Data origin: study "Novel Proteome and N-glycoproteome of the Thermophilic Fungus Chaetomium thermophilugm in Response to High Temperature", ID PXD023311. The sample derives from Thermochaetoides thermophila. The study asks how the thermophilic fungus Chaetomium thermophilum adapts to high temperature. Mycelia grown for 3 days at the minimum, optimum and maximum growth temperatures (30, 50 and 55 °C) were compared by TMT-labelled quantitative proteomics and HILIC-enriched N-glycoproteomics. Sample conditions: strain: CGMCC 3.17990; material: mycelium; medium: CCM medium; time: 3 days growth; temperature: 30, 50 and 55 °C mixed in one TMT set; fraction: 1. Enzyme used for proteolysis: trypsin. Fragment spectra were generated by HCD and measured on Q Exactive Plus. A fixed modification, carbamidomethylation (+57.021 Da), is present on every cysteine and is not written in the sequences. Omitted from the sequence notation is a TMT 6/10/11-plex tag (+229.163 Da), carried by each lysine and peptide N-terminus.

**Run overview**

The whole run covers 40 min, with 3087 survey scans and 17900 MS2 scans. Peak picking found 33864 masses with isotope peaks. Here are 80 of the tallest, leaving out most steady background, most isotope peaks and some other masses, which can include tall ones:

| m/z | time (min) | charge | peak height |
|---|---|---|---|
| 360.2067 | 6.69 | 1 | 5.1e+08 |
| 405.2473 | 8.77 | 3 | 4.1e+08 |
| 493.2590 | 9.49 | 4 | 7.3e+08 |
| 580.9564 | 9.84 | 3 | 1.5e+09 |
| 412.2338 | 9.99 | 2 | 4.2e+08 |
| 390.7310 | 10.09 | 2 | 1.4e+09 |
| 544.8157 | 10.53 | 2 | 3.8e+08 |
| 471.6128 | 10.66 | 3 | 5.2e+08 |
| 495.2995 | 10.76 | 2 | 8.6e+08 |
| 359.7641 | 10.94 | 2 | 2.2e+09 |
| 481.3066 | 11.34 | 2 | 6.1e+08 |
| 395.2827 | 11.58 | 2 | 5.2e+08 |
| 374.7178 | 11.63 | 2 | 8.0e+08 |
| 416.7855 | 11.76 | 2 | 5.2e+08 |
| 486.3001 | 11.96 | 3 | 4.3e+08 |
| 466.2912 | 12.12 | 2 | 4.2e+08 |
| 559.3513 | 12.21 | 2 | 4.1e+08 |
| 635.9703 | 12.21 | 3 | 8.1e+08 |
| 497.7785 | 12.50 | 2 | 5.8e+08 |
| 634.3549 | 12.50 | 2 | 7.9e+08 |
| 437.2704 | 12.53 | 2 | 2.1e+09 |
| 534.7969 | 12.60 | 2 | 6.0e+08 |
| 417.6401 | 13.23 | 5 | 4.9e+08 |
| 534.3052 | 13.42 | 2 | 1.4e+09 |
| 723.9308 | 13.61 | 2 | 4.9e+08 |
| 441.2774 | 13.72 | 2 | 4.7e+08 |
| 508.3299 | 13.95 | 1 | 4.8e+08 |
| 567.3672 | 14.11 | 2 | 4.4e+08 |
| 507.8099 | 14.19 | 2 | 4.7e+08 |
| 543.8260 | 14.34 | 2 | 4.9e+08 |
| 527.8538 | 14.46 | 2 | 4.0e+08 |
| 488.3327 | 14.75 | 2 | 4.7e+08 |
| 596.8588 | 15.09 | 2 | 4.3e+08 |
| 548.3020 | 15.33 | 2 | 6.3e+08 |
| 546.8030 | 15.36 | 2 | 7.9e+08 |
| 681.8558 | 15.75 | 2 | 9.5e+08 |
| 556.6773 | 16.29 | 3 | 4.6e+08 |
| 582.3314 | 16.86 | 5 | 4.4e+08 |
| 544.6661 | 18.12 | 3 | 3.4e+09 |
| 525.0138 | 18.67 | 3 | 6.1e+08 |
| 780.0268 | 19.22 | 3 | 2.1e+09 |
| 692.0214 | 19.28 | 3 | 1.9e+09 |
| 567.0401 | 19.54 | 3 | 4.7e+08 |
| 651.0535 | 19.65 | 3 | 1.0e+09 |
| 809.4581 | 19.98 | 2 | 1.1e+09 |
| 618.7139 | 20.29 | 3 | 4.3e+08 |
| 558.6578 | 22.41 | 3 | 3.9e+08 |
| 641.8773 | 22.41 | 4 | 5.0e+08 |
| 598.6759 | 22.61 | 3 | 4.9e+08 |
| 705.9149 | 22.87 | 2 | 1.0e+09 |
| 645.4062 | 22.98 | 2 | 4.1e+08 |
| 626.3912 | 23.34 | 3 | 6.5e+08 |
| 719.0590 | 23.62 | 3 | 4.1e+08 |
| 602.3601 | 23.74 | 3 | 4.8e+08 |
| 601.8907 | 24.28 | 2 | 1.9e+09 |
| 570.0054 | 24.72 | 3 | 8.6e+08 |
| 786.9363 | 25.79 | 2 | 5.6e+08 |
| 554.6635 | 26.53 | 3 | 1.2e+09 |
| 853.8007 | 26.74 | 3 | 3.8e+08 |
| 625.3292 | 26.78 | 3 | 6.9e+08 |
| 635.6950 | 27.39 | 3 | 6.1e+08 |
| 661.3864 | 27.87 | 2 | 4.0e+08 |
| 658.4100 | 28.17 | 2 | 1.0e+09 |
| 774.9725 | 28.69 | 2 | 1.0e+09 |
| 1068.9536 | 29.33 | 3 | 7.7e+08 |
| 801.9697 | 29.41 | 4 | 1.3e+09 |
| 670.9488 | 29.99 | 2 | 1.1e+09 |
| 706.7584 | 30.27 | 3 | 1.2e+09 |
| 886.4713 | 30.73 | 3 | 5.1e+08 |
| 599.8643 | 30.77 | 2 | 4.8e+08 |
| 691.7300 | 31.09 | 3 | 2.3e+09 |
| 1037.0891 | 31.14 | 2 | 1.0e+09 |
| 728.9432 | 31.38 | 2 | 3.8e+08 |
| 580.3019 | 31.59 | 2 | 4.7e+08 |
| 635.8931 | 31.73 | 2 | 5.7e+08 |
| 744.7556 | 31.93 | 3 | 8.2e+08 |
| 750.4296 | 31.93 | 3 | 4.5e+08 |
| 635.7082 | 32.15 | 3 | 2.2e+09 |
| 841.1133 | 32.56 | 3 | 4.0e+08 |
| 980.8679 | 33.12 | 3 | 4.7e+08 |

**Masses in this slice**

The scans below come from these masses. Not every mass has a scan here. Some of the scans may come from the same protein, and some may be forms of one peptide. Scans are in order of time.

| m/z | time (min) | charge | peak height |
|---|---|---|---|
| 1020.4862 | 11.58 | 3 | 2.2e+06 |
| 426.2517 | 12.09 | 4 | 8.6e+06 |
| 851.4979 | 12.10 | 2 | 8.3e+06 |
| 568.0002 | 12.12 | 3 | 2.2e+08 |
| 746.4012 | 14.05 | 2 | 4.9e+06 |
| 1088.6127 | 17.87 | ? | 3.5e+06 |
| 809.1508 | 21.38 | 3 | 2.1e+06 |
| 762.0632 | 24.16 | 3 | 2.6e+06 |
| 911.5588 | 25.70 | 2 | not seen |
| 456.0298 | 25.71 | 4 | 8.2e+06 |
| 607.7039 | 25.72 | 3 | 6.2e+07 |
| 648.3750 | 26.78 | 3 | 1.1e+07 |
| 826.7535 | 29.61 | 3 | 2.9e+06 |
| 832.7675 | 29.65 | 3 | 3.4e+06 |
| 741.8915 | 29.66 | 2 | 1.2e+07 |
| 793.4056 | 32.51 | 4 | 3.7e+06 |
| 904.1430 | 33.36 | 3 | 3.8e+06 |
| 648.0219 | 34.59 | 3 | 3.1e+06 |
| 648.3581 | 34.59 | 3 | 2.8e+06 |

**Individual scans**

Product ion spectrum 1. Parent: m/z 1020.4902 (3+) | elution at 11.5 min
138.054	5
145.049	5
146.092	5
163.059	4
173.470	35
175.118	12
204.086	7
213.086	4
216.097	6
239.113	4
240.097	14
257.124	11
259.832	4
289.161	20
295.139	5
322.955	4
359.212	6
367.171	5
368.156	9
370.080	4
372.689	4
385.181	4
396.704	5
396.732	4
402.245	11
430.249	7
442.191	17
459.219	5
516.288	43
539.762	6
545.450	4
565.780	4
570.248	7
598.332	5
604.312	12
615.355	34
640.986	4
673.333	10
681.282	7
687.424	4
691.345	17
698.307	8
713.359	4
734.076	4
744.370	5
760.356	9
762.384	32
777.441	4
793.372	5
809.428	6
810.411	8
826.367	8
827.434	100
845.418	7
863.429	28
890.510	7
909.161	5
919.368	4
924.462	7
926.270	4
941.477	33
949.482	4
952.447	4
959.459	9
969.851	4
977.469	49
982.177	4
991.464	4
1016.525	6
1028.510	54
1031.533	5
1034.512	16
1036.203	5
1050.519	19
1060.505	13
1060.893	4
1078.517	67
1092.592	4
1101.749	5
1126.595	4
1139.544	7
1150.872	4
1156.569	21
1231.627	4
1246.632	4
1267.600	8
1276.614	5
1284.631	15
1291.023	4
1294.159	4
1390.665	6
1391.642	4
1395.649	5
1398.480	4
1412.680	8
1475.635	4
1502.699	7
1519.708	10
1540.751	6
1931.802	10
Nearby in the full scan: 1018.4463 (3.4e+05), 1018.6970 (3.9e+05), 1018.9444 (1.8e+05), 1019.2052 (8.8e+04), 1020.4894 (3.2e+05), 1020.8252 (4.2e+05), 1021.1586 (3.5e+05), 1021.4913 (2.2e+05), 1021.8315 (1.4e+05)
Rank 1: EASSSATNTPTNEQQQQSNPDVNLNR (fairly confident)
Source protein: COP9 signalosome complex subunit 6 (CTHT_0037820, G0S874, Chaetomium thermophilum)
Assignments:
175.118 → y1
213.086 → PD internal
216.097 → TN internal
257.124 → QQ internal
289.161 → y2
359.212 → b1
385.181 → QQQ internal
402.245 → y3
430.249 → b2
442.191 → PTNE internal
516.288 → y4
570.248 → PTNEQ internal
598.332 → y5-NH3
604.312 → b4
615.355 → y5
673.333 → b5-H2O
691.345 → b5
698.307 → PTNEQQ internal
713.359 → y6-NH3
744.370 → b6-H2O
762.384 → b6
809.428 → y7-H2O
810.411 → y7-NH3
827.434 → y7
845.418 → b7-H2O
863.429 → b7
941.477 → y8
949.482 → a8
959.459 → b8-H2O
977.469 → b8
991.464 → y17++
1028.510 → y9
1050.519 → a9
1060.505 → b9-H2O
1078.517 → b9
1139.544 → y10-NH3
1156.569 → y10
1267.600 → y11-NH3
1276.614 → b11
1284.631 → y11
1390.665 → b12
1395.649 → y12-NH3
1412.680 → y12
1519.708 → b13
1540.751 → y13

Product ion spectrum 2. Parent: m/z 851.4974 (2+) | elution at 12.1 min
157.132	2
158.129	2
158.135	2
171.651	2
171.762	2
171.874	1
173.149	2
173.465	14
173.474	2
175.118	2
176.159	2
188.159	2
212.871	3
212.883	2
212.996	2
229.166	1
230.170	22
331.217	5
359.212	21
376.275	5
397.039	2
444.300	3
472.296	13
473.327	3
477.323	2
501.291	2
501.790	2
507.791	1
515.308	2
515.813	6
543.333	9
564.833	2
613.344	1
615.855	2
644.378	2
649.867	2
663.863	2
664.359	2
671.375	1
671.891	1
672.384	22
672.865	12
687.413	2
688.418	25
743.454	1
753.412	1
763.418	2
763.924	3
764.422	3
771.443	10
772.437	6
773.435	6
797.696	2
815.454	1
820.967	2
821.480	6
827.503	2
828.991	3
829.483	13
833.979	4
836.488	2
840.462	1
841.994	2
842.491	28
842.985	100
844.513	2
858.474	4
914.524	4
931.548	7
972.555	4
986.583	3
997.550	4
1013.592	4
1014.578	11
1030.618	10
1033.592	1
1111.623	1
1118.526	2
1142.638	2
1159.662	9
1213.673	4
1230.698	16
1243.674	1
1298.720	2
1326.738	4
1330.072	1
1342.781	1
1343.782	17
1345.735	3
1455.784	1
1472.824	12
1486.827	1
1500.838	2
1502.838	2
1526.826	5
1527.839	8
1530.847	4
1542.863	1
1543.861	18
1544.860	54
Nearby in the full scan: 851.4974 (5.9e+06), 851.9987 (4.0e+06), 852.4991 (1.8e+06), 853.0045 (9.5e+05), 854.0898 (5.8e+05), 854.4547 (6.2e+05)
Rank 1: EIAEVSRPNTK (confident)
Source protein: Uracil catabolism protein (CTHT_0027580, G0S764, Chaetomium thermophilum)
Assignments:
230.170 → cleaved tag
331.217 → a1
359.212 → b1
376.275 → y1
444.300 → a2
472.296 → b2
477.323 → y2
507.791 → b7++
515.813 → y7++
543.333 → b3
613.344 → b9++
615.855 → y9++
663.863 → b10++
664.359 → b10++ isotope
688.418 → y4
743.454 → a5
771.443 → b5
840.462 → b6-H2O
842.491 → precursor-H2O++
842.985 → precursor-NH3++
844.513 → y5
858.474 → b6
914.524 → y6-NH3
931.548 → y6
986.583 → a7
997.550 → b7-NH3
1013.592 → y7-NH3
1014.578 → b7
1030.618 → y7
1111.623 → b8
1142.638 → y8-NH3
1159.662 → y8
1213.673 → y9-NH3
1230.698 → y9
1343.782 → y10

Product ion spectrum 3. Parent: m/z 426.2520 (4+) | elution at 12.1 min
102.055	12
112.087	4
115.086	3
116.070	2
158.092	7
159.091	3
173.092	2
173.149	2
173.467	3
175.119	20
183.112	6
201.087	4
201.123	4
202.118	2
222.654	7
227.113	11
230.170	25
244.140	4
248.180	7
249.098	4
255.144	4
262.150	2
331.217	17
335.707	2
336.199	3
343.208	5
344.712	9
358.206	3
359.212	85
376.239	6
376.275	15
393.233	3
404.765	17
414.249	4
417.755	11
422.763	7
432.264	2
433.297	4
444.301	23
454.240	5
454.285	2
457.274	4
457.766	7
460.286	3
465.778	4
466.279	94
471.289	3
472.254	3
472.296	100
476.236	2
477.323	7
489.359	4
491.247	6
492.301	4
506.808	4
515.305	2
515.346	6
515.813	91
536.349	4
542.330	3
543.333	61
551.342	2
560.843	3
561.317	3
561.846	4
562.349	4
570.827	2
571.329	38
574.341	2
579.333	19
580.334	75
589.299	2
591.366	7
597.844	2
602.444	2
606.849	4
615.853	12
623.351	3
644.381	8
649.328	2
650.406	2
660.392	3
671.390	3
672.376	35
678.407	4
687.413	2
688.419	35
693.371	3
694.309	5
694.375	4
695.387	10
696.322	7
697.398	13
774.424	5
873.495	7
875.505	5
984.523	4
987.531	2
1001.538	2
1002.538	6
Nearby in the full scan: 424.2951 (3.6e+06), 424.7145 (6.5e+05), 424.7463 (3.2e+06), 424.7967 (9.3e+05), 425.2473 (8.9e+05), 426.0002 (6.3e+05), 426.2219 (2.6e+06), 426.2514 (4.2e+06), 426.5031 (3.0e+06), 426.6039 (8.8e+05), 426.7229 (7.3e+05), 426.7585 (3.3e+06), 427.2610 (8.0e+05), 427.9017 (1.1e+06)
The same neutral mass as scan 2, in a different charge state and at about the same time. Recurring here: scan 2's b1, b2, b3, y1, y2, y4, y7++ and y9++.
Rank 1: EIAEVSRPNTK (confident)
Source protein: Uracil catabolism protein (CTHT_0027580, G0S764, Chaetomium thermophilum)
Assignments:
102.055 → imm E
112.087 → imm R-NH3
173.092 → AE-CO internal
201.087 → AE internal
230.170 → cleaved tag
244.140 → SR internal
331.217 → a1
335.707 → y4-H2O++
336.199 → y4-NH3++
343.208 → VSR internal
344.712 → y4++
359.212 → b1
376.275 → y1
414.249 → y5-NH3++
422.763 → y5++
444.301 → a2
454.285 → b2-H2O
457.274 → y6-H2O++
457.766 → y6-NH3++
466.279 → y6++
472.254 → EVSR internal
472.296 → b2
477.323 → y2
506.808 → y7-H2O++
515.813 → y7++
543.333 → b3
571.329 → y8-H2O++
574.341 → y3-NH3
580.334 → y8++
591.366 → y3
606.849 → y9-H2O++
615.853 → y9++
644.381 → a4
671.390 → y4-NH3
672.376 → b4
688.419 → y4

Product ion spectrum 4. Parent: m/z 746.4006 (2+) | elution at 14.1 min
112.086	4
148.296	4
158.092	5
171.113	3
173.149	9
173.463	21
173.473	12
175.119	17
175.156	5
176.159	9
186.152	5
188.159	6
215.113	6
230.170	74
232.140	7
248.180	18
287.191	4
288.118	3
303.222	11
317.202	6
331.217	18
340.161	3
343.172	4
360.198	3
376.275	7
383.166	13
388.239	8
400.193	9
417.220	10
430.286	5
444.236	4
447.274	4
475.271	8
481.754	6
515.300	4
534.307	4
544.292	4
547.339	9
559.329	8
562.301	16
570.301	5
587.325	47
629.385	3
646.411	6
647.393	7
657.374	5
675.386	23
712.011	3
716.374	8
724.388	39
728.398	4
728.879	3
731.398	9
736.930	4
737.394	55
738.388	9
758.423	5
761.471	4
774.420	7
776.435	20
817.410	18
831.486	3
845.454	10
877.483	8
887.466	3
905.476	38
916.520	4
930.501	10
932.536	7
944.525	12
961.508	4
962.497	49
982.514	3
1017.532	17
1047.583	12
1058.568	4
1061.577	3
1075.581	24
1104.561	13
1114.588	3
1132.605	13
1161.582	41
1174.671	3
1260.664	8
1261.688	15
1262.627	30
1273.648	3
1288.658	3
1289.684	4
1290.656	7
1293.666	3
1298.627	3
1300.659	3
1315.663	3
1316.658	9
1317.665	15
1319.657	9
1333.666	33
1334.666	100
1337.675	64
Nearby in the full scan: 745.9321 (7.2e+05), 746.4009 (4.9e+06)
Rank 1: TGSSITEGIGQGR (confident)
Source protein: Cysteine synthase 1 (CTHT_0069910, G0SHG2, Chaetomium thermophilum)
Assignments:
112.086 → imm R-NH3
158.092 → y1-NH3
171.113 → GI internal
175.119 → y1
215.113 → y2-NH3
230.170 → cleaved tag
232.140 → y2
288.118 → TEG internal
303.222 → a1
331.217 → b1
343.172 → y3-NH3
360.198 → y3
388.239 → b2
400.193 → y4-NH3
417.220 → y4
447.274 → a3
475.271 → b3
534.307 → a4
544.292 → b4-H2O
562.301 → b4
570.301 → y6-NH3
587.325 → y6
647.393 → a5
657.374 → b5-H2O
675.386 → b5
716.374 → y7
737.394 → precursor-H2O++
758.423 → b6-H2O
776.435 → b6
817.410 → y8
877.483 → a7
887.466 → b7-H2O
905.476 → b7
930.501 → y9
962.497 → b8
1017.532 → y10
1047.583 → a9
1075.581 → b9
1104.561 → y11
1114.588 → b10-H2O
1132.605 → b10
1161.582 → y12
1260.664 → b11
1300.659 → b12-NH3

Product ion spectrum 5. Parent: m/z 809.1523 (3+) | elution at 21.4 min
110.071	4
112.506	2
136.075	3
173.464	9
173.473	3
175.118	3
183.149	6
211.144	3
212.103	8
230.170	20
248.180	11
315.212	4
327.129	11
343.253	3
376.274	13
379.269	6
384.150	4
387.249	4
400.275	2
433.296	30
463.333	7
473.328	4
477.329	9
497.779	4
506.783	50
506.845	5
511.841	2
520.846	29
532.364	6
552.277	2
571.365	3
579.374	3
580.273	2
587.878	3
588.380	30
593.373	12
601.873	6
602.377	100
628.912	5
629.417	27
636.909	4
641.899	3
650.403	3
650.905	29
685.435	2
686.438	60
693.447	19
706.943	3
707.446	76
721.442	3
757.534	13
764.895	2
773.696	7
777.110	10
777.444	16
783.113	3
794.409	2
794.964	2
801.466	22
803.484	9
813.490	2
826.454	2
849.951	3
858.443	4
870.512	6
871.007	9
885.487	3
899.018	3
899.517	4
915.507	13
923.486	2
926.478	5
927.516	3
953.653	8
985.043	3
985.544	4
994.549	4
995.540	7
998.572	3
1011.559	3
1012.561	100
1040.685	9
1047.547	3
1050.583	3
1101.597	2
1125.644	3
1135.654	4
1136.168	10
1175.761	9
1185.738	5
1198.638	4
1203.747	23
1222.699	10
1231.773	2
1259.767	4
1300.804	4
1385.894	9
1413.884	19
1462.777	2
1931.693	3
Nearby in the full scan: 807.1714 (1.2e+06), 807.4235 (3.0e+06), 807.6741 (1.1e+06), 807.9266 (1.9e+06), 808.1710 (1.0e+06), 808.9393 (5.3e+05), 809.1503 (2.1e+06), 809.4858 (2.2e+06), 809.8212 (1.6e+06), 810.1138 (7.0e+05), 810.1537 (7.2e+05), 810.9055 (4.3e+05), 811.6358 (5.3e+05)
Rank 1: GIKPVSYPIPNDGPVGK (confident)
Source protein: Dioxygenase-like protein (CTHT_0012010, G0S117, Chaetomium thermophilum)
Assignments:
136.075 → imm Y
183.149 → PI-CO internal
211.144 → PI internal
212.103 → PN internal
230.170 → cleaved tag
315.212 → y4++
327.129 → PND internal
376.274 → y1
379.269 → b3++
384.150 → PNDG internal
400.275 → b2
433.296 → y2
477.329 → b5++
497.779 → y8-H2O++
506.783 → y8++
511.841 → b6-H2O++
520.846 → b6++
532.364 → y3
580.273 → PNDGPV internal
593.373 → b7-H2O++
602.377 → b7++
629.417 → y4
641.899 → b8-H2O++
650.905 → b8++
686.438 → y5
707.446 → b9++
757.534 → b3
801.466 → y6
826.454 → y14-NH3++
870.512 → b12++
871.007 → b12++ isotope
899.018 → b13++
899.517 → b13++ isotope
915.507 → y7
953.653 → b5
994.549 → y8-H2O
995.540 → y8-NH3
1012.561 → y8
1040.685 → b6
1125.644 → y9
1185.738 → b7-H2O
1203.747 → b7
1222.699 → y10
1300.804 → b8
1385.894 → a9
1413.884 → b9

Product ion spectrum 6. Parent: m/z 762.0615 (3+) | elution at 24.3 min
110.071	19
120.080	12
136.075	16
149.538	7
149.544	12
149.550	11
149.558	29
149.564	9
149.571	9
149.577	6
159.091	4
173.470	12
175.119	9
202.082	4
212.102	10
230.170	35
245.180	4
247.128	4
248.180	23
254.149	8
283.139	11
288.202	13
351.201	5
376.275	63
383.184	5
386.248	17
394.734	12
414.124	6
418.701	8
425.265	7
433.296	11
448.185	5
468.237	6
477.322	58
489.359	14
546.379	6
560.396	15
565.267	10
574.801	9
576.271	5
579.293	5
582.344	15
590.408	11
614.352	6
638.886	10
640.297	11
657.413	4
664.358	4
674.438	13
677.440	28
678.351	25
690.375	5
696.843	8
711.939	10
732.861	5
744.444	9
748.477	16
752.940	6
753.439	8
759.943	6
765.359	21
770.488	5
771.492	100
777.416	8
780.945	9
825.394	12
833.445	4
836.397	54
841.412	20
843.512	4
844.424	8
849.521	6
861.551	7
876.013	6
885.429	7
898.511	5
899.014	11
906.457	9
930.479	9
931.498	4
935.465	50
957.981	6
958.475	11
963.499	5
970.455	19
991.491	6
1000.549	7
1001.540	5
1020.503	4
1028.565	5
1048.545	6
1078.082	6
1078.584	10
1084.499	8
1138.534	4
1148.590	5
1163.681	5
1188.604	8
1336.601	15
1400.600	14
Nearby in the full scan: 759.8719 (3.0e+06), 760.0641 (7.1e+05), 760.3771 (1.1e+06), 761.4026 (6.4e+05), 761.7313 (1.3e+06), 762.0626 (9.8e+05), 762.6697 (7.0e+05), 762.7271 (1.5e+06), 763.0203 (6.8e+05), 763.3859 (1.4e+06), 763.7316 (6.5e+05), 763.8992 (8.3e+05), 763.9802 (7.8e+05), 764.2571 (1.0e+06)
Rank 1: MGM[Oxidation]LYENSNDIPNAIK (tentative); or M[Oxidation]GMLYENSNDIPNAIK (tentative)
The fragments leave the site open.
Source protein: Chitin synthase-like protein (CTHT_0049020, G0SB61, Chaetomium thermophilum)
Assignments (first sequence):
136.075 → imm Y
230.170 → cleaved tag
245.180 → y2++
283.139 → PNA internal
376.275 → y1
386.248 → y5++
489.359 → y2
560.396 → y3
565.267 → b3
614.352 → b4-CH4SO
657.413 → y4-NH3
674.438 → y4
678.351 → b4
771.492 → y5
777.416 → b5-CH4SO
841.412 → b5
906.457 → b6-CH4SO
970.455 → b6
1020.503 → b7-CH4SO
1084.499 → b7
1336.601 → b10-CH4SO
1400.600 → b10

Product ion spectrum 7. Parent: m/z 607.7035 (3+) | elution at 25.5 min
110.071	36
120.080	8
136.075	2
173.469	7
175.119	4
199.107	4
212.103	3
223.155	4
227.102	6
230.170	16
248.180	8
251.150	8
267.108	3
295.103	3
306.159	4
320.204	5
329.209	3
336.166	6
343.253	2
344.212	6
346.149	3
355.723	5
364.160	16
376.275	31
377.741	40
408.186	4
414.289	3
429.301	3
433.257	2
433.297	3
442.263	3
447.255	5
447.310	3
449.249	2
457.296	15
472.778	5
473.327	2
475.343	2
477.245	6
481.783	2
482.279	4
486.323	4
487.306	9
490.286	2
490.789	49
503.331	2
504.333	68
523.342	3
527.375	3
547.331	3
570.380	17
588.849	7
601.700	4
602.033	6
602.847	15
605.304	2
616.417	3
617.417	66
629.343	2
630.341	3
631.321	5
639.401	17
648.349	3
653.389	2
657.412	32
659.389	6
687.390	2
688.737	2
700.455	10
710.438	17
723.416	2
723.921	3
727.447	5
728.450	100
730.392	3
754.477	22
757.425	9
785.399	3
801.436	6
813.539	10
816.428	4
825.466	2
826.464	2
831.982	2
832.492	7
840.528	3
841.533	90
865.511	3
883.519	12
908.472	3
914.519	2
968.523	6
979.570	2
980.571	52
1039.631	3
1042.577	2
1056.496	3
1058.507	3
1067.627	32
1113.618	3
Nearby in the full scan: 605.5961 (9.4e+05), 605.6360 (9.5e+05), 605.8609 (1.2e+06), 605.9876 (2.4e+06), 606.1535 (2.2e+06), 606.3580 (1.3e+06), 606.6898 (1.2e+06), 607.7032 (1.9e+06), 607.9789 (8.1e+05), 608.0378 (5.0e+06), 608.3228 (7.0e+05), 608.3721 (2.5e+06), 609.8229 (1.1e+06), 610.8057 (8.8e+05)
Rank 1: NLLSAIPEHLQK (confident)
Source protein: Cysteine synthase 1 (CTHT_0069910, G0SHG2, Chaetomium thermophilum)
Assignments:
110.071 → imm H
199.107 → PE-CO internal
223.155 → HL-CO internal
227.102 → PE internal
230.170 → cleaved tag
251.150 → HL internal
267.108 → EH internal
344.212 → b1
346.149 → PEH-H2O internal
364.160 → PEH internal
376.275 → y1
377.741 → y4++
429.301 → a2
433.257 → y5-H2O++
442.263 → y5++
457.296 → b2
477.245 → IPEH internal
481.783 → y6-H2O++
482.279 → y6-NH3++
486.323 → y2-H2O
487.306 → y2-NH3
490.789 → y6++
504.333 → y2
547.331 → y7++
570.380 → b3
601.700 → precursor-H2O+++
602.033 → precursor-NH3+++
602.847 → b9++
605.304 → PEHLQ internal
617.417 → y3
639.401 → b4-H2O
657.412 → b4
659.389 → b10++
700.455 → a5
710.438 → b5-H2O
723.416 → b11++
723.921 → b11++ isotope
728.450 → b5
754.477 → y4
813.539 → a6
841.533 → b6
865.511 → y5-H2O
883.519 → y5
980.571 → y6
1039.631 → a8
1067.627 → b8

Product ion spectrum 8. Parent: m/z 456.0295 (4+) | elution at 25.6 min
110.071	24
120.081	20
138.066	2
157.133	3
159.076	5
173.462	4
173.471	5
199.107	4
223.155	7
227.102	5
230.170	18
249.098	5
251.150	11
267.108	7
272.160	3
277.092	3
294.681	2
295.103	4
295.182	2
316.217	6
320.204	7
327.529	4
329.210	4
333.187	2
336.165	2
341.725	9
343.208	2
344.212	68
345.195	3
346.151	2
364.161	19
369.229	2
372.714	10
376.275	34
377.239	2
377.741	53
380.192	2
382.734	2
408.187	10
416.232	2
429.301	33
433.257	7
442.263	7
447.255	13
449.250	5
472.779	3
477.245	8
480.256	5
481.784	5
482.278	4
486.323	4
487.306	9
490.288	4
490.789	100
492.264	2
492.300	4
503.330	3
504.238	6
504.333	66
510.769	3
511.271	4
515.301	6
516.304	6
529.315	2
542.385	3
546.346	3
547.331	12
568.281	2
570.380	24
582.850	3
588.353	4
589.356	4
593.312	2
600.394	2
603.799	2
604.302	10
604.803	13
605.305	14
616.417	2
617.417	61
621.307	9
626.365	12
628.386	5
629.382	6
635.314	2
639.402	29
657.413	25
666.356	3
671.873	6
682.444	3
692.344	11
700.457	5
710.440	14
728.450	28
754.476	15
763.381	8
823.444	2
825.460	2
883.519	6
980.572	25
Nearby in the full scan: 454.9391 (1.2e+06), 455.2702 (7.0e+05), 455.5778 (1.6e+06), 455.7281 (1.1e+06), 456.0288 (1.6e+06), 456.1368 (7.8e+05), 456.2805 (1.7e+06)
The same neutral mass as scan 7, at another charge and at about the same time. Shared peaks include that scan's y3, y4, y4++, y5, y5++, y6, y6++ and y7++.
Rank 1: NLLSAIPEHLQK (confident)
Source protein: Cysteine synthase 1 (CTHT_0069910, G0SHG2, Chaetomium thermophilum)
Assignments:
110.071 → imm H
159.076 → SA internal
199.107 → PE-CO internal
223.155 → HL-CO internal
227.102 → PE internal
230.170 → cleaved tag
249.098 → EH-H2O internal
251.150 → HL internal
267.108 → EH internal
272.160 → LSA internal
316.217 → a1
327.529 → y6+++
344.212 → b1
346.151 → PEH-H2O internal
364.161 → PEH internal
369.229 → y4-NH3++
376.275 → y1
377.741 → y4++
380.192 → EHL internal
429.301 → a2
433.257 → y5-H2O++
442.263 → y5++
477.245 → IPEH internal
481.784 → y6-H2O++
482.278 → y6-NH3++
486.323 → y2-H2O
487.306 → y2-NH3
490.789 → y6++
504.333 → y2
542.385 → a3
547.331 → y7++
570.380 → b3
582.850 → y8++
600.394 → y3-NH3
605.305 → PEHLQ internal
617.417 → y3
626.365 → y9++
639.402 → b4-H2O
657.413 → b4
700.457 → a5
710.440 → b5-H2O
728.450 → b5
754.476 → y4
883.519 → y5
980.572 → y6

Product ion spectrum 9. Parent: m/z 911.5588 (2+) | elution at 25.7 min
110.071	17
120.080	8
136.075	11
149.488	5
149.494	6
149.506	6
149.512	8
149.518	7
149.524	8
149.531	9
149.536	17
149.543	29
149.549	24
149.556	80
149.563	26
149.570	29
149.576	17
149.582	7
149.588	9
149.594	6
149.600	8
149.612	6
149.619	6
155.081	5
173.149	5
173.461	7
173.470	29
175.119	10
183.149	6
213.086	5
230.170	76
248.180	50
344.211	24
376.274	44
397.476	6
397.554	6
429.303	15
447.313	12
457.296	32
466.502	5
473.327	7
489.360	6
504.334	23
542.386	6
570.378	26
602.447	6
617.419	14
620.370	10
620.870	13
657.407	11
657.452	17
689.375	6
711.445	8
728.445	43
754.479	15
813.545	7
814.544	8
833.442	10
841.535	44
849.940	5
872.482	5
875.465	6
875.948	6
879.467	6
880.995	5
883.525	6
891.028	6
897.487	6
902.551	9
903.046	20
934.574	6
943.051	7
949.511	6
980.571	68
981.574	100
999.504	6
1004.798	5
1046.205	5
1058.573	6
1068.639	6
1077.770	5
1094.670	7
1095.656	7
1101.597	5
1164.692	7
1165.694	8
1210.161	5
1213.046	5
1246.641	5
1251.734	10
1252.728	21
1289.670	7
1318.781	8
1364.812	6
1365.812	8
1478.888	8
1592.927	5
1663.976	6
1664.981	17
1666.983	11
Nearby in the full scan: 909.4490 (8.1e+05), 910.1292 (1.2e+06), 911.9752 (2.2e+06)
Rank 1: NLLSAIPEHLQK as its M+1 isotope (fairly confident)
Source protein: Cysteine synthase 1 (CTHT_0069910, G0SHG2, Chaetomium thermophilum)
Assignments:
110.071 → imm H
230.170 → cleaved tag
344.211 → b1
376.274 → y1
429.303 → a2
457.296 → b2
504.334 → y2
542.386 → a3
570.378 → b3
617.419 → y3
657.407 → b4
728.445 → b5
754.479 → y4
841.535 → b6
883.525 → y5
902.551 → precursor-NH3++
903.046 → precursor-NH3++ isotope
980.571 → y6
981.574 → y6 isotope
1164.692 → y8
1165.694 → y8 isotope
1251.734 → y9
1252.728 → y9 isotope
1364.812 → y10
1365.812 → y10 isotope

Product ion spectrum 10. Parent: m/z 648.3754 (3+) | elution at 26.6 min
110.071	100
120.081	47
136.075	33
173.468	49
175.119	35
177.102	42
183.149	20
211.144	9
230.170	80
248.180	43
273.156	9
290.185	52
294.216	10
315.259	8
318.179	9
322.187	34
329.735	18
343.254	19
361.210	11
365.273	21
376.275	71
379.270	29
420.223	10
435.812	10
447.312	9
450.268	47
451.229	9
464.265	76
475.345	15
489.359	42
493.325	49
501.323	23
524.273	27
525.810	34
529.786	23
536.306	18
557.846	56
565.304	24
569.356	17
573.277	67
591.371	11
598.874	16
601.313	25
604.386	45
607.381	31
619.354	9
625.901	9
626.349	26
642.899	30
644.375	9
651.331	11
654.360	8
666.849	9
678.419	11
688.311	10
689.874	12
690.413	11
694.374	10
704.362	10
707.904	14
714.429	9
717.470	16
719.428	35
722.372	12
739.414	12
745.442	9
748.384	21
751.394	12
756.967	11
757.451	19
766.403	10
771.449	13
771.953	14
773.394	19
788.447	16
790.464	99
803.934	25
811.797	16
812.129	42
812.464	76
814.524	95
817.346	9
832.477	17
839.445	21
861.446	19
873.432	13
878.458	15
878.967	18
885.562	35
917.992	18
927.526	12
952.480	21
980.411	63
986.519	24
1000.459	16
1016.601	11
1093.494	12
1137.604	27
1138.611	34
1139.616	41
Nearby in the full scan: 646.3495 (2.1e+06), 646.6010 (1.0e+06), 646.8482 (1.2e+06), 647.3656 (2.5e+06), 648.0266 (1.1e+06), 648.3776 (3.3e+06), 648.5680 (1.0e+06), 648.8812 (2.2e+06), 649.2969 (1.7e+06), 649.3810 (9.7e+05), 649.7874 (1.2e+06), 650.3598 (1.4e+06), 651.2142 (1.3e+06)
Rank 1: LTFQAHMAPLDIK (confident)
Source protein: Pyrroloquinoline quinone-dependent pyranose dehydrogenase beta-propeller domain-containing protein (CTHT_0041120, G0SA61, Chaetomium thermophilum)
Assignments:
110.071 → imm H
120.081 → imm F
230.170 → cleaved tag
315.259 → a1
343.254 → b1
376.275 → y1
464.265 → b6++
489.359 → y2
529.786 → b7++
565.304 → b8++
591.371 → b3
604.386 → y3
717.470 → y4
719.428 → b4
790.464 → b5
814.524 → y5
885.562 → y6
927.526 → b6
1016.601 → y7

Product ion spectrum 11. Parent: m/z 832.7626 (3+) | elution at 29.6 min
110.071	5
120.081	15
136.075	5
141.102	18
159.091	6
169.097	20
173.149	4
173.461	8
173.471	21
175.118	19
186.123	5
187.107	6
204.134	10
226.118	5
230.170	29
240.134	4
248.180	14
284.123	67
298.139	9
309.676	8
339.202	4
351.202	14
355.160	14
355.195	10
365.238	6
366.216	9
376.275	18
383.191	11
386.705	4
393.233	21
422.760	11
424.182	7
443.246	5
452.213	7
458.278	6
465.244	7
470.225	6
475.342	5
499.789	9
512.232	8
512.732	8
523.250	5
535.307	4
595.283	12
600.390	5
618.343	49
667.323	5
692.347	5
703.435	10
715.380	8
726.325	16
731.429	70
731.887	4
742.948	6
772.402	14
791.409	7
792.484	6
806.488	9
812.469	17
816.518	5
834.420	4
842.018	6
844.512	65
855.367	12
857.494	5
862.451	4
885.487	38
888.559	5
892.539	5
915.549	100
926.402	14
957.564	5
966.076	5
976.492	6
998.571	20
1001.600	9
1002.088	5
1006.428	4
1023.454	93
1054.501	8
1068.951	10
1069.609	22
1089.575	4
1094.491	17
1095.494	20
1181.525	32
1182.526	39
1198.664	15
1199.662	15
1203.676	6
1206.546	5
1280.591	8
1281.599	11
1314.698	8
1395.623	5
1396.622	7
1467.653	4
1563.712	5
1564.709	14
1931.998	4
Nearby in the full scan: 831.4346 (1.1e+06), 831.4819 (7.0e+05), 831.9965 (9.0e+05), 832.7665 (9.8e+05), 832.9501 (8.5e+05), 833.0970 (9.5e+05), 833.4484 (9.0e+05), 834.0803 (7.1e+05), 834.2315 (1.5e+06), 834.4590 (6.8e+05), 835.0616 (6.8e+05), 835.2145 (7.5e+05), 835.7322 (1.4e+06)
Rank 1: YPQIIAP[Oxidation]ADVSAPAEMGFTDR as its M+2 isotope (leaning)
Source protein: Peroxisomal targeting signal receptor (CTHT_0008970, G0S072, Chaetomium thermophilum), if the peptide is right
Assignments:
120.081 → imm F
136.075 → imm Y
141.102 → AP-CO internal
169.097 → AP internal
175.118 → y1
187.107 → VS internal
226.118 → PQ internal
230.170 → cleaved tag
240.134 → APA internal
298.139 → PAE internal
339.202 → PQI internal
355.195 → VSAP internal
365.238 → a1
393.233 → b1
512.232 → y9++
512.732 → y9++ isotope
595.283 → y5
618.343 → b3
703.435 → a4
726.325 → y6
731.429 → b4
816.518 → a5
844.512 → b5
855.367 → y7
915.549 → b6
926.402 → y8
1006.428 → y9-NH3
1023.454 → y9
1094.491 → y10
1095.494 → y10 isotope
1181.525 → y11
1182.526 → y11 isotope
1280.591 → y12
1281.599 → y12 isotope
1395.623 → y13
1396.622 → y13 isotope

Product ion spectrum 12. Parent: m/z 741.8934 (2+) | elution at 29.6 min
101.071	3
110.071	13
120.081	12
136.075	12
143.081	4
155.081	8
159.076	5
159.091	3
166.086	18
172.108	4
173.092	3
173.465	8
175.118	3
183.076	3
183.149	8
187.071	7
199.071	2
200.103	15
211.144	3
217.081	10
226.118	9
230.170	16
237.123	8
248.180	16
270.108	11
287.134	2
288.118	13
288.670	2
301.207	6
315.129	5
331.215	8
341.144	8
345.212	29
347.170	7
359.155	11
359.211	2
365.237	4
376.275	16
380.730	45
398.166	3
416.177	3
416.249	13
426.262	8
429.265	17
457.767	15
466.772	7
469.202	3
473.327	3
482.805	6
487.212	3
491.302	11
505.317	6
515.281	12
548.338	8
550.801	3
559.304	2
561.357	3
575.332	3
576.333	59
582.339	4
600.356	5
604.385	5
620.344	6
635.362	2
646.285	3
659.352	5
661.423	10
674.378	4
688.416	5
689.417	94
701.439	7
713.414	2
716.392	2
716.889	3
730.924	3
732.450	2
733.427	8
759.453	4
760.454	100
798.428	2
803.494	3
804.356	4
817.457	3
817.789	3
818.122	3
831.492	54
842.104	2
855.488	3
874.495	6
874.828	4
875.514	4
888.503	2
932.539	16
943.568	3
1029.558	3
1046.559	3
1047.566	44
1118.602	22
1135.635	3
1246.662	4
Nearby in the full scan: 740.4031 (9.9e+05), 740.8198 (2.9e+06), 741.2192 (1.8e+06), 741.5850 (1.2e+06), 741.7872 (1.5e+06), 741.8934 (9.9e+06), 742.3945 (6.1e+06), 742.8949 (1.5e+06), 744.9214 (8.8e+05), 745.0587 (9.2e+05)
Rank 1: none found

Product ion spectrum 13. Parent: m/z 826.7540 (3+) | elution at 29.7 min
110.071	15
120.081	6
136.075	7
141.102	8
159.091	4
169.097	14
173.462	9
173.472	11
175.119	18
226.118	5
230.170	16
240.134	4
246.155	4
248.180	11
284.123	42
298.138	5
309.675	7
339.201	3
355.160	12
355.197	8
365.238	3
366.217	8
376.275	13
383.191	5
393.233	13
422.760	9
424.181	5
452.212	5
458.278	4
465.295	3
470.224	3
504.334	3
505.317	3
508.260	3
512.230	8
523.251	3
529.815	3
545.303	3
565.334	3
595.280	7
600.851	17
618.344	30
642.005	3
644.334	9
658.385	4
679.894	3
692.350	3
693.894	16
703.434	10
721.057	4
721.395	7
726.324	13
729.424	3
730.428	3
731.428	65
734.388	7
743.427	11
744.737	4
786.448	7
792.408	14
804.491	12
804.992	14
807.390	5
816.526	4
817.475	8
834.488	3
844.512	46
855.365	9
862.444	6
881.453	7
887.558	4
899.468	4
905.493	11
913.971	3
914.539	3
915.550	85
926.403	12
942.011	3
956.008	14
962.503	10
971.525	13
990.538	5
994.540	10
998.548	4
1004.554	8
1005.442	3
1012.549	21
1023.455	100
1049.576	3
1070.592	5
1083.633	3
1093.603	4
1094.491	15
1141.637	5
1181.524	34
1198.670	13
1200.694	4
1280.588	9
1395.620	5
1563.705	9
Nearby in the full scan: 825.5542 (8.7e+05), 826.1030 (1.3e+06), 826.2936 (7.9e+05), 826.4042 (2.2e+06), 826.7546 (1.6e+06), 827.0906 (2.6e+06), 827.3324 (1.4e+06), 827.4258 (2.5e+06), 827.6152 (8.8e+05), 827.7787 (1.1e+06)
Rank 1: YPQIIAPADVSAPAEMGFTDR (confident)
Source protein: Peroxisomal targeting signal receptor (CTHT_0008970, G0S072, Chaetomium thermophilum)
Assignments:
120.081 → imm F
136.075 → imm Y
141.102 → AP-CO internal
169.097 → AP internal
175.119 → y1
226.118 → PQ internal
230.170 → cleaved tag
240.134 → APA internal
284.123 → PAD internal
298.138 → PAE internal
339.201 → PQI internal
355.160 → APAD internal
355.197 → VSAP internal
365.238 → a1
383.191 → PADV internal
393.233 → b1
470.224 → PADVS internal
512.230 → y9++
595.280 → y5
618.344 → b3
703.434 → a4
726.324 → y6
731.428 → b4
844.512 → b5
855.365 → y7
887.558 → a6
915.550 → b6
926.403 → y8
1005.442 → y9-H2O
1023.455 → y9
1083.633 → b8
1094.491 → y10
1181.524 → y11
1198.670 → b9
1280.588 → y12
1395.620 → y13
1563.705 → y15

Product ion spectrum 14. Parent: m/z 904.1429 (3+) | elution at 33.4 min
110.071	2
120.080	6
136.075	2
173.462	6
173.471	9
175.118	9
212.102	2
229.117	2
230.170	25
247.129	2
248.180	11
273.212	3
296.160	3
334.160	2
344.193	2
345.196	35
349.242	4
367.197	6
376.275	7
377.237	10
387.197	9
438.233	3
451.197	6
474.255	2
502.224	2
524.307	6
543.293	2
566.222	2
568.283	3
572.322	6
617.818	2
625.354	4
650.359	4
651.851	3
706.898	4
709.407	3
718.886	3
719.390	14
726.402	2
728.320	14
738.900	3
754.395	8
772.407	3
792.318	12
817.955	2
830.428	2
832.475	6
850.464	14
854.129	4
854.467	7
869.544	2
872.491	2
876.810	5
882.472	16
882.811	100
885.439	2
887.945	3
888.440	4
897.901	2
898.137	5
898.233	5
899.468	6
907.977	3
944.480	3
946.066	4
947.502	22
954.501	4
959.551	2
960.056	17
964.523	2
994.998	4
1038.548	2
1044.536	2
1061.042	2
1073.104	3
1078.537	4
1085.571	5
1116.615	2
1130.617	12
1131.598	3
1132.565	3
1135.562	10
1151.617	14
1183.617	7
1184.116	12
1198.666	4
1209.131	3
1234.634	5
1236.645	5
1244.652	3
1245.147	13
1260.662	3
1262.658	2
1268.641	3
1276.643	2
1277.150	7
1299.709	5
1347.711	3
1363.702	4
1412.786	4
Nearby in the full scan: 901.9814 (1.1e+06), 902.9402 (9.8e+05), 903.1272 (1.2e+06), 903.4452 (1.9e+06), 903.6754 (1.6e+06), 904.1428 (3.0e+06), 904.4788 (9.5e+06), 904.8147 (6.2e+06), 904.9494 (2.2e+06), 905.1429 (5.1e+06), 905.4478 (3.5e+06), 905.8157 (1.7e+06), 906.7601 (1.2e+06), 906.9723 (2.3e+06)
Rank 1: N[Deamidated]GGLFIDMGVLTLKPEDM[Oxidation]ER (confident)
Source protein: Uracil catabolism protein (CTHT_0027580, G0S764, Chaetomium thermophilum)
Assignments:
120.080 → imm F
175.118 → y1
230.170 → cleaved tag
345.196 → b1
387.197 → y3-CH4SO
451.197 → y3
502.224 → y4-CH4SO
566.222 → y4
572.322 → b4
706.898 → y10-CH4SO++
719.390 → b5
728.320 → y6-CH4SO
738.900 → y10++
792.318 → y6
832.475 → b6
850.464 → y13-CH4SO++
882.472 → y13++
882.811 → precursor-CH4SO+++
898.137 → precursor-H2O+++
947.502 → b7
960.056 → b14++
1061.042 → y16-H2O++
1073.104 → b16++
1078.537 → b8
1085.571 → y7-CH4SO
1130.617 → b17++
1135.562 → b9
1151.617 → y19-CH4SO++
1183.617 → y19++
1184.116 → y19++ isotope
1198.666 → y8-CH4SO
1234.634 → b10
1244.652 → y8-H2O
1262.658 → y8
1299.709 → y9-CH4SO
1347.711 → b11
1363.702 → y9
1412.786 → y10-CH4SO

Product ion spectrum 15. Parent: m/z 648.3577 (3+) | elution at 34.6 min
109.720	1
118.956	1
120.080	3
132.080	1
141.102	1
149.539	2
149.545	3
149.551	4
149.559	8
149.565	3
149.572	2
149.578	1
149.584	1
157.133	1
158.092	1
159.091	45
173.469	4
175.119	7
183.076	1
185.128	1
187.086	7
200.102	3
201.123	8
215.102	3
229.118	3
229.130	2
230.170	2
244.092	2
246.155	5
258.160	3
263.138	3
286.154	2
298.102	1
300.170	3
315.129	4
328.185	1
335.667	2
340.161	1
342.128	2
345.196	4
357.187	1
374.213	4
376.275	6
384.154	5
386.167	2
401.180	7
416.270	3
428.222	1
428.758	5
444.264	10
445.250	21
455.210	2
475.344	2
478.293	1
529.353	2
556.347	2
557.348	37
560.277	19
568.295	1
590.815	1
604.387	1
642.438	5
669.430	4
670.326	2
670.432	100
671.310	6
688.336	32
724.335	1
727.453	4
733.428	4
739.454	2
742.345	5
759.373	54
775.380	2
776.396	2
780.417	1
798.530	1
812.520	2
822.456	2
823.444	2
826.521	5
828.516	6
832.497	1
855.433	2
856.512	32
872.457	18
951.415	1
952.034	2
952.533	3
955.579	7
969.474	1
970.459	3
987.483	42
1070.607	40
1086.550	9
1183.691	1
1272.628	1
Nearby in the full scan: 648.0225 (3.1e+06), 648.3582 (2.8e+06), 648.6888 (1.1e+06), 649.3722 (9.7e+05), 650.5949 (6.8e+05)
Rank 1: DVLLWVDIAQDAQAR as its M+1 isotope (confident)
Source protein: Chitin synthase-like protein (CTHT_0049020, G0SB61, Chaetomium thermophilum)
Assignments:
157.133 → IA-CO internal
158.092 → y1-NH3
159.091 → imm W
175.119 → y1
185.128 → IA internal
200.102 → AQ internal
201.123 → DI-CO internal
215.102 → VD internal
229.118 → DI internal
229.130 → y2-NH3
230.170 → cleaved tag
244.092 → QD internal
246.155 → y2
258.160 → WV-CO internal
286.154 → WV internal
300.170 → LW internal
315.129 → AQD internal
328.185 → VDI internal
335.667 → y6-H2O++
345.196 → b1
357.187 → y3-NH3
374.213 → y3
386.167 → AQDA internal
401.180 → WVD internal
416.270 → a2
428.222 → y4-NH3
444.264 → b2
445.250 → y4
529.353 → a3
557.348 → b3
560.277 → y5
642.438 → a4
670.326 → y6-H2O
670.432 → b4
671.310 → y6-NH3
688.336 → y6
742.345 → y7-NH3
759.373 → y7
828.516 → a5
855.433 → y8-NH3
856.512 → b5
872.457 → y8
955.579 → b6
969.474 → y9-H2O
970.459 → y9-NH3
987.483 → y9
1070.607 → b7
1086.550 → y10
1183.691 → b8
1272.628 → y11

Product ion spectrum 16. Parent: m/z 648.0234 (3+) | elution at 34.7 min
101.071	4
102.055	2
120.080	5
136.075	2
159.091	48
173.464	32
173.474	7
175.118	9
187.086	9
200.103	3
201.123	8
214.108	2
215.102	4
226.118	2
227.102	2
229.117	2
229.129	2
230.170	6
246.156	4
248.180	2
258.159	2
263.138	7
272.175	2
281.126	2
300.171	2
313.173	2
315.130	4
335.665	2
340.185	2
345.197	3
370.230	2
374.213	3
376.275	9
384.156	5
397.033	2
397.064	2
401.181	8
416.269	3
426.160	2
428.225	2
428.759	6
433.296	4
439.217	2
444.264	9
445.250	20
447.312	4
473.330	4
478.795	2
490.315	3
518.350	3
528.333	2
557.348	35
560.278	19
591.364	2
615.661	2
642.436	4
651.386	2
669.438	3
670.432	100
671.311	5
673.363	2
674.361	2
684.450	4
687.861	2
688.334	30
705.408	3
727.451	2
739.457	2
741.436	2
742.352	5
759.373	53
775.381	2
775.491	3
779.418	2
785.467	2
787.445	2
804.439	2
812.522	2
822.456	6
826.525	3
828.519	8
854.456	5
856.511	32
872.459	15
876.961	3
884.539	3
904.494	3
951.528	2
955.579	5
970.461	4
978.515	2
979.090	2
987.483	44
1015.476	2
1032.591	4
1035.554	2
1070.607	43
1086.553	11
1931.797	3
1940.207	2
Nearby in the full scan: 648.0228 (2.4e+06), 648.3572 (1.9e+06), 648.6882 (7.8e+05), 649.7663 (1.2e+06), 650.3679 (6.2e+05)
Rank 1: DVLLWVDIAQDAQAR (confident)
Source protein: Chitin synthase-like protein (CTHT_0049020, G0SB61, Chaetomium thermophilum)
Assignments:
101.071 → imm Q
159.091 → imm W
175.118 → y1
200.103 → AQ internal
201.123 → DI-CO internal
215.102 → VD internal
229.117 → DI internal
229.129 → y2-NH3
230.170 → cleaved tag
246.156 → y2
272.175 → LW-CO internal
300.171 → LW internal
315.130 → AQD internal
335.665 → y6-H2O++
345.197 → b1
374.213 → y3
401.181 → WVD internal
416.269 → a2
428.225 → y4-NH3
444.264 → b2
445.250 → y4
557.348 → b3
560.278 → y5
642.436 → a4
670.432 → b4
671.311 → y6-NH3
688.334 → y6
742.352 → y7-NH3
759.373 → y7
828.519 → a5
856.511 → b5
872.459 → y8
955.579 → b6
970.461 → y9-NH3
987.483 → y9
1070.607 → b7
1086.553 → y10

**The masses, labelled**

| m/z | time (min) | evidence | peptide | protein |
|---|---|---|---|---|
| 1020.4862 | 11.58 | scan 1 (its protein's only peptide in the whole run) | EASSSATNTPTNEQQQQSNPDVNLNR | COP9 signalosome complex subunit 6 (G0S874) (rests on one peptide) |
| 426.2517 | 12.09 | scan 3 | EIAEVSRPNTK | Uracil catabolism protein (G0S764) |
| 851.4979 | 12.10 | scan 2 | EIAEVSRPNTK | Uracil catabolism protein (G0S764) |
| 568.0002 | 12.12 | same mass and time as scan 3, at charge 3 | EIAEVSRPNTK | Uracil catabolism protein (G0S764) |
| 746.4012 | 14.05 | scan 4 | TGSSITEGIGQGR | Cysteine synthase 1 (G0SHG2) |
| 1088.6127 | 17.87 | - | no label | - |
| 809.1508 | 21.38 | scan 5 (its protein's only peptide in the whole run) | GIKPVSYPIPNDGPVGK | Dioxygenase-like protein (G0S117) (rests on one peptide) |
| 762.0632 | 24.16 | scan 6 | MGM[Oxidation]LYENSNDIPNAIK (site uncertain) | Chitin synthase-like protein (G0SB61) |
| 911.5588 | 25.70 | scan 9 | NLLSAIPEHLQK as its M+1 isotope | Cysteine synthase 1 (G0SHG2) |
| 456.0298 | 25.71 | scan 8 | NLLSAIPEHLQK | Cysteine synthase 1 (G0SHG2) |
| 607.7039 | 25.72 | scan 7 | NLLSAIPEHLQK | Cysteine synthase 1 (G0SHG2) |
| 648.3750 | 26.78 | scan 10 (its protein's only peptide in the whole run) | LTFQAHMAPLDIK | Pyrroloquinoline quinone-dependent pyranose dehydrogenase beta-propeller domain-containing protein (G0SA61) (rests on one peptide) |
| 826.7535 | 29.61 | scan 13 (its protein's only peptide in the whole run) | YPQIIAPADVSAPAEMGFTDR | Peroxisomal targeting signal receptor (G0S072) (rests on one peptide) |
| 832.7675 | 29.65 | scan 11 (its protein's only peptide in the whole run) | YPQIIAP[Oxidation]ADVSAPAEMGFTDR as its M+2 isotope (uncertain) | Peroxisomal targeting signal receptor (G0S072), if the peptide is right (rests on one peptide) |
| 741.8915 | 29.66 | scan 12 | no label | - |
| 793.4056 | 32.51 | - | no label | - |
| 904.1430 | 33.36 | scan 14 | N[Deamidated]GGLFIDMGVLTLKPEDM[Oxidation]ER | Uracil catabolism protein (G0S764) |
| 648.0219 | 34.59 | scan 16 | DVLLWVDIAQDAQAR | Chitin synthase-like protein (G0SB61) |
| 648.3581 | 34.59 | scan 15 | DVLLWVDIAQDAQAR as its M+1 isotope | Chitin synthase-like protein (G0SB61) |

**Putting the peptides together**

- Scans 2, 3 and 14: 2 peptides of Uracil catabolism protein (CTHT_0027580, G0S764, Chaetomium thermophilum). These scans cover residues 428-447 and 524-534 of its 547 residues.
- Scans 4, 7, 8 and 9: 2 peptides of Cysteine synthase 1 (CTHT_0069910, G0SHG2, Chaetomium thermophilum). These scans cover residues 260-272 and 359-370 of its 375 residues.
- Scans 6, 15 and 16: 2 peptides of Chitin synthase-like protein (CTHT_0049020, G0SB61, Chaetomium thermophilum). These scans cover residues 132-146 and 228-243 of its 834 residues.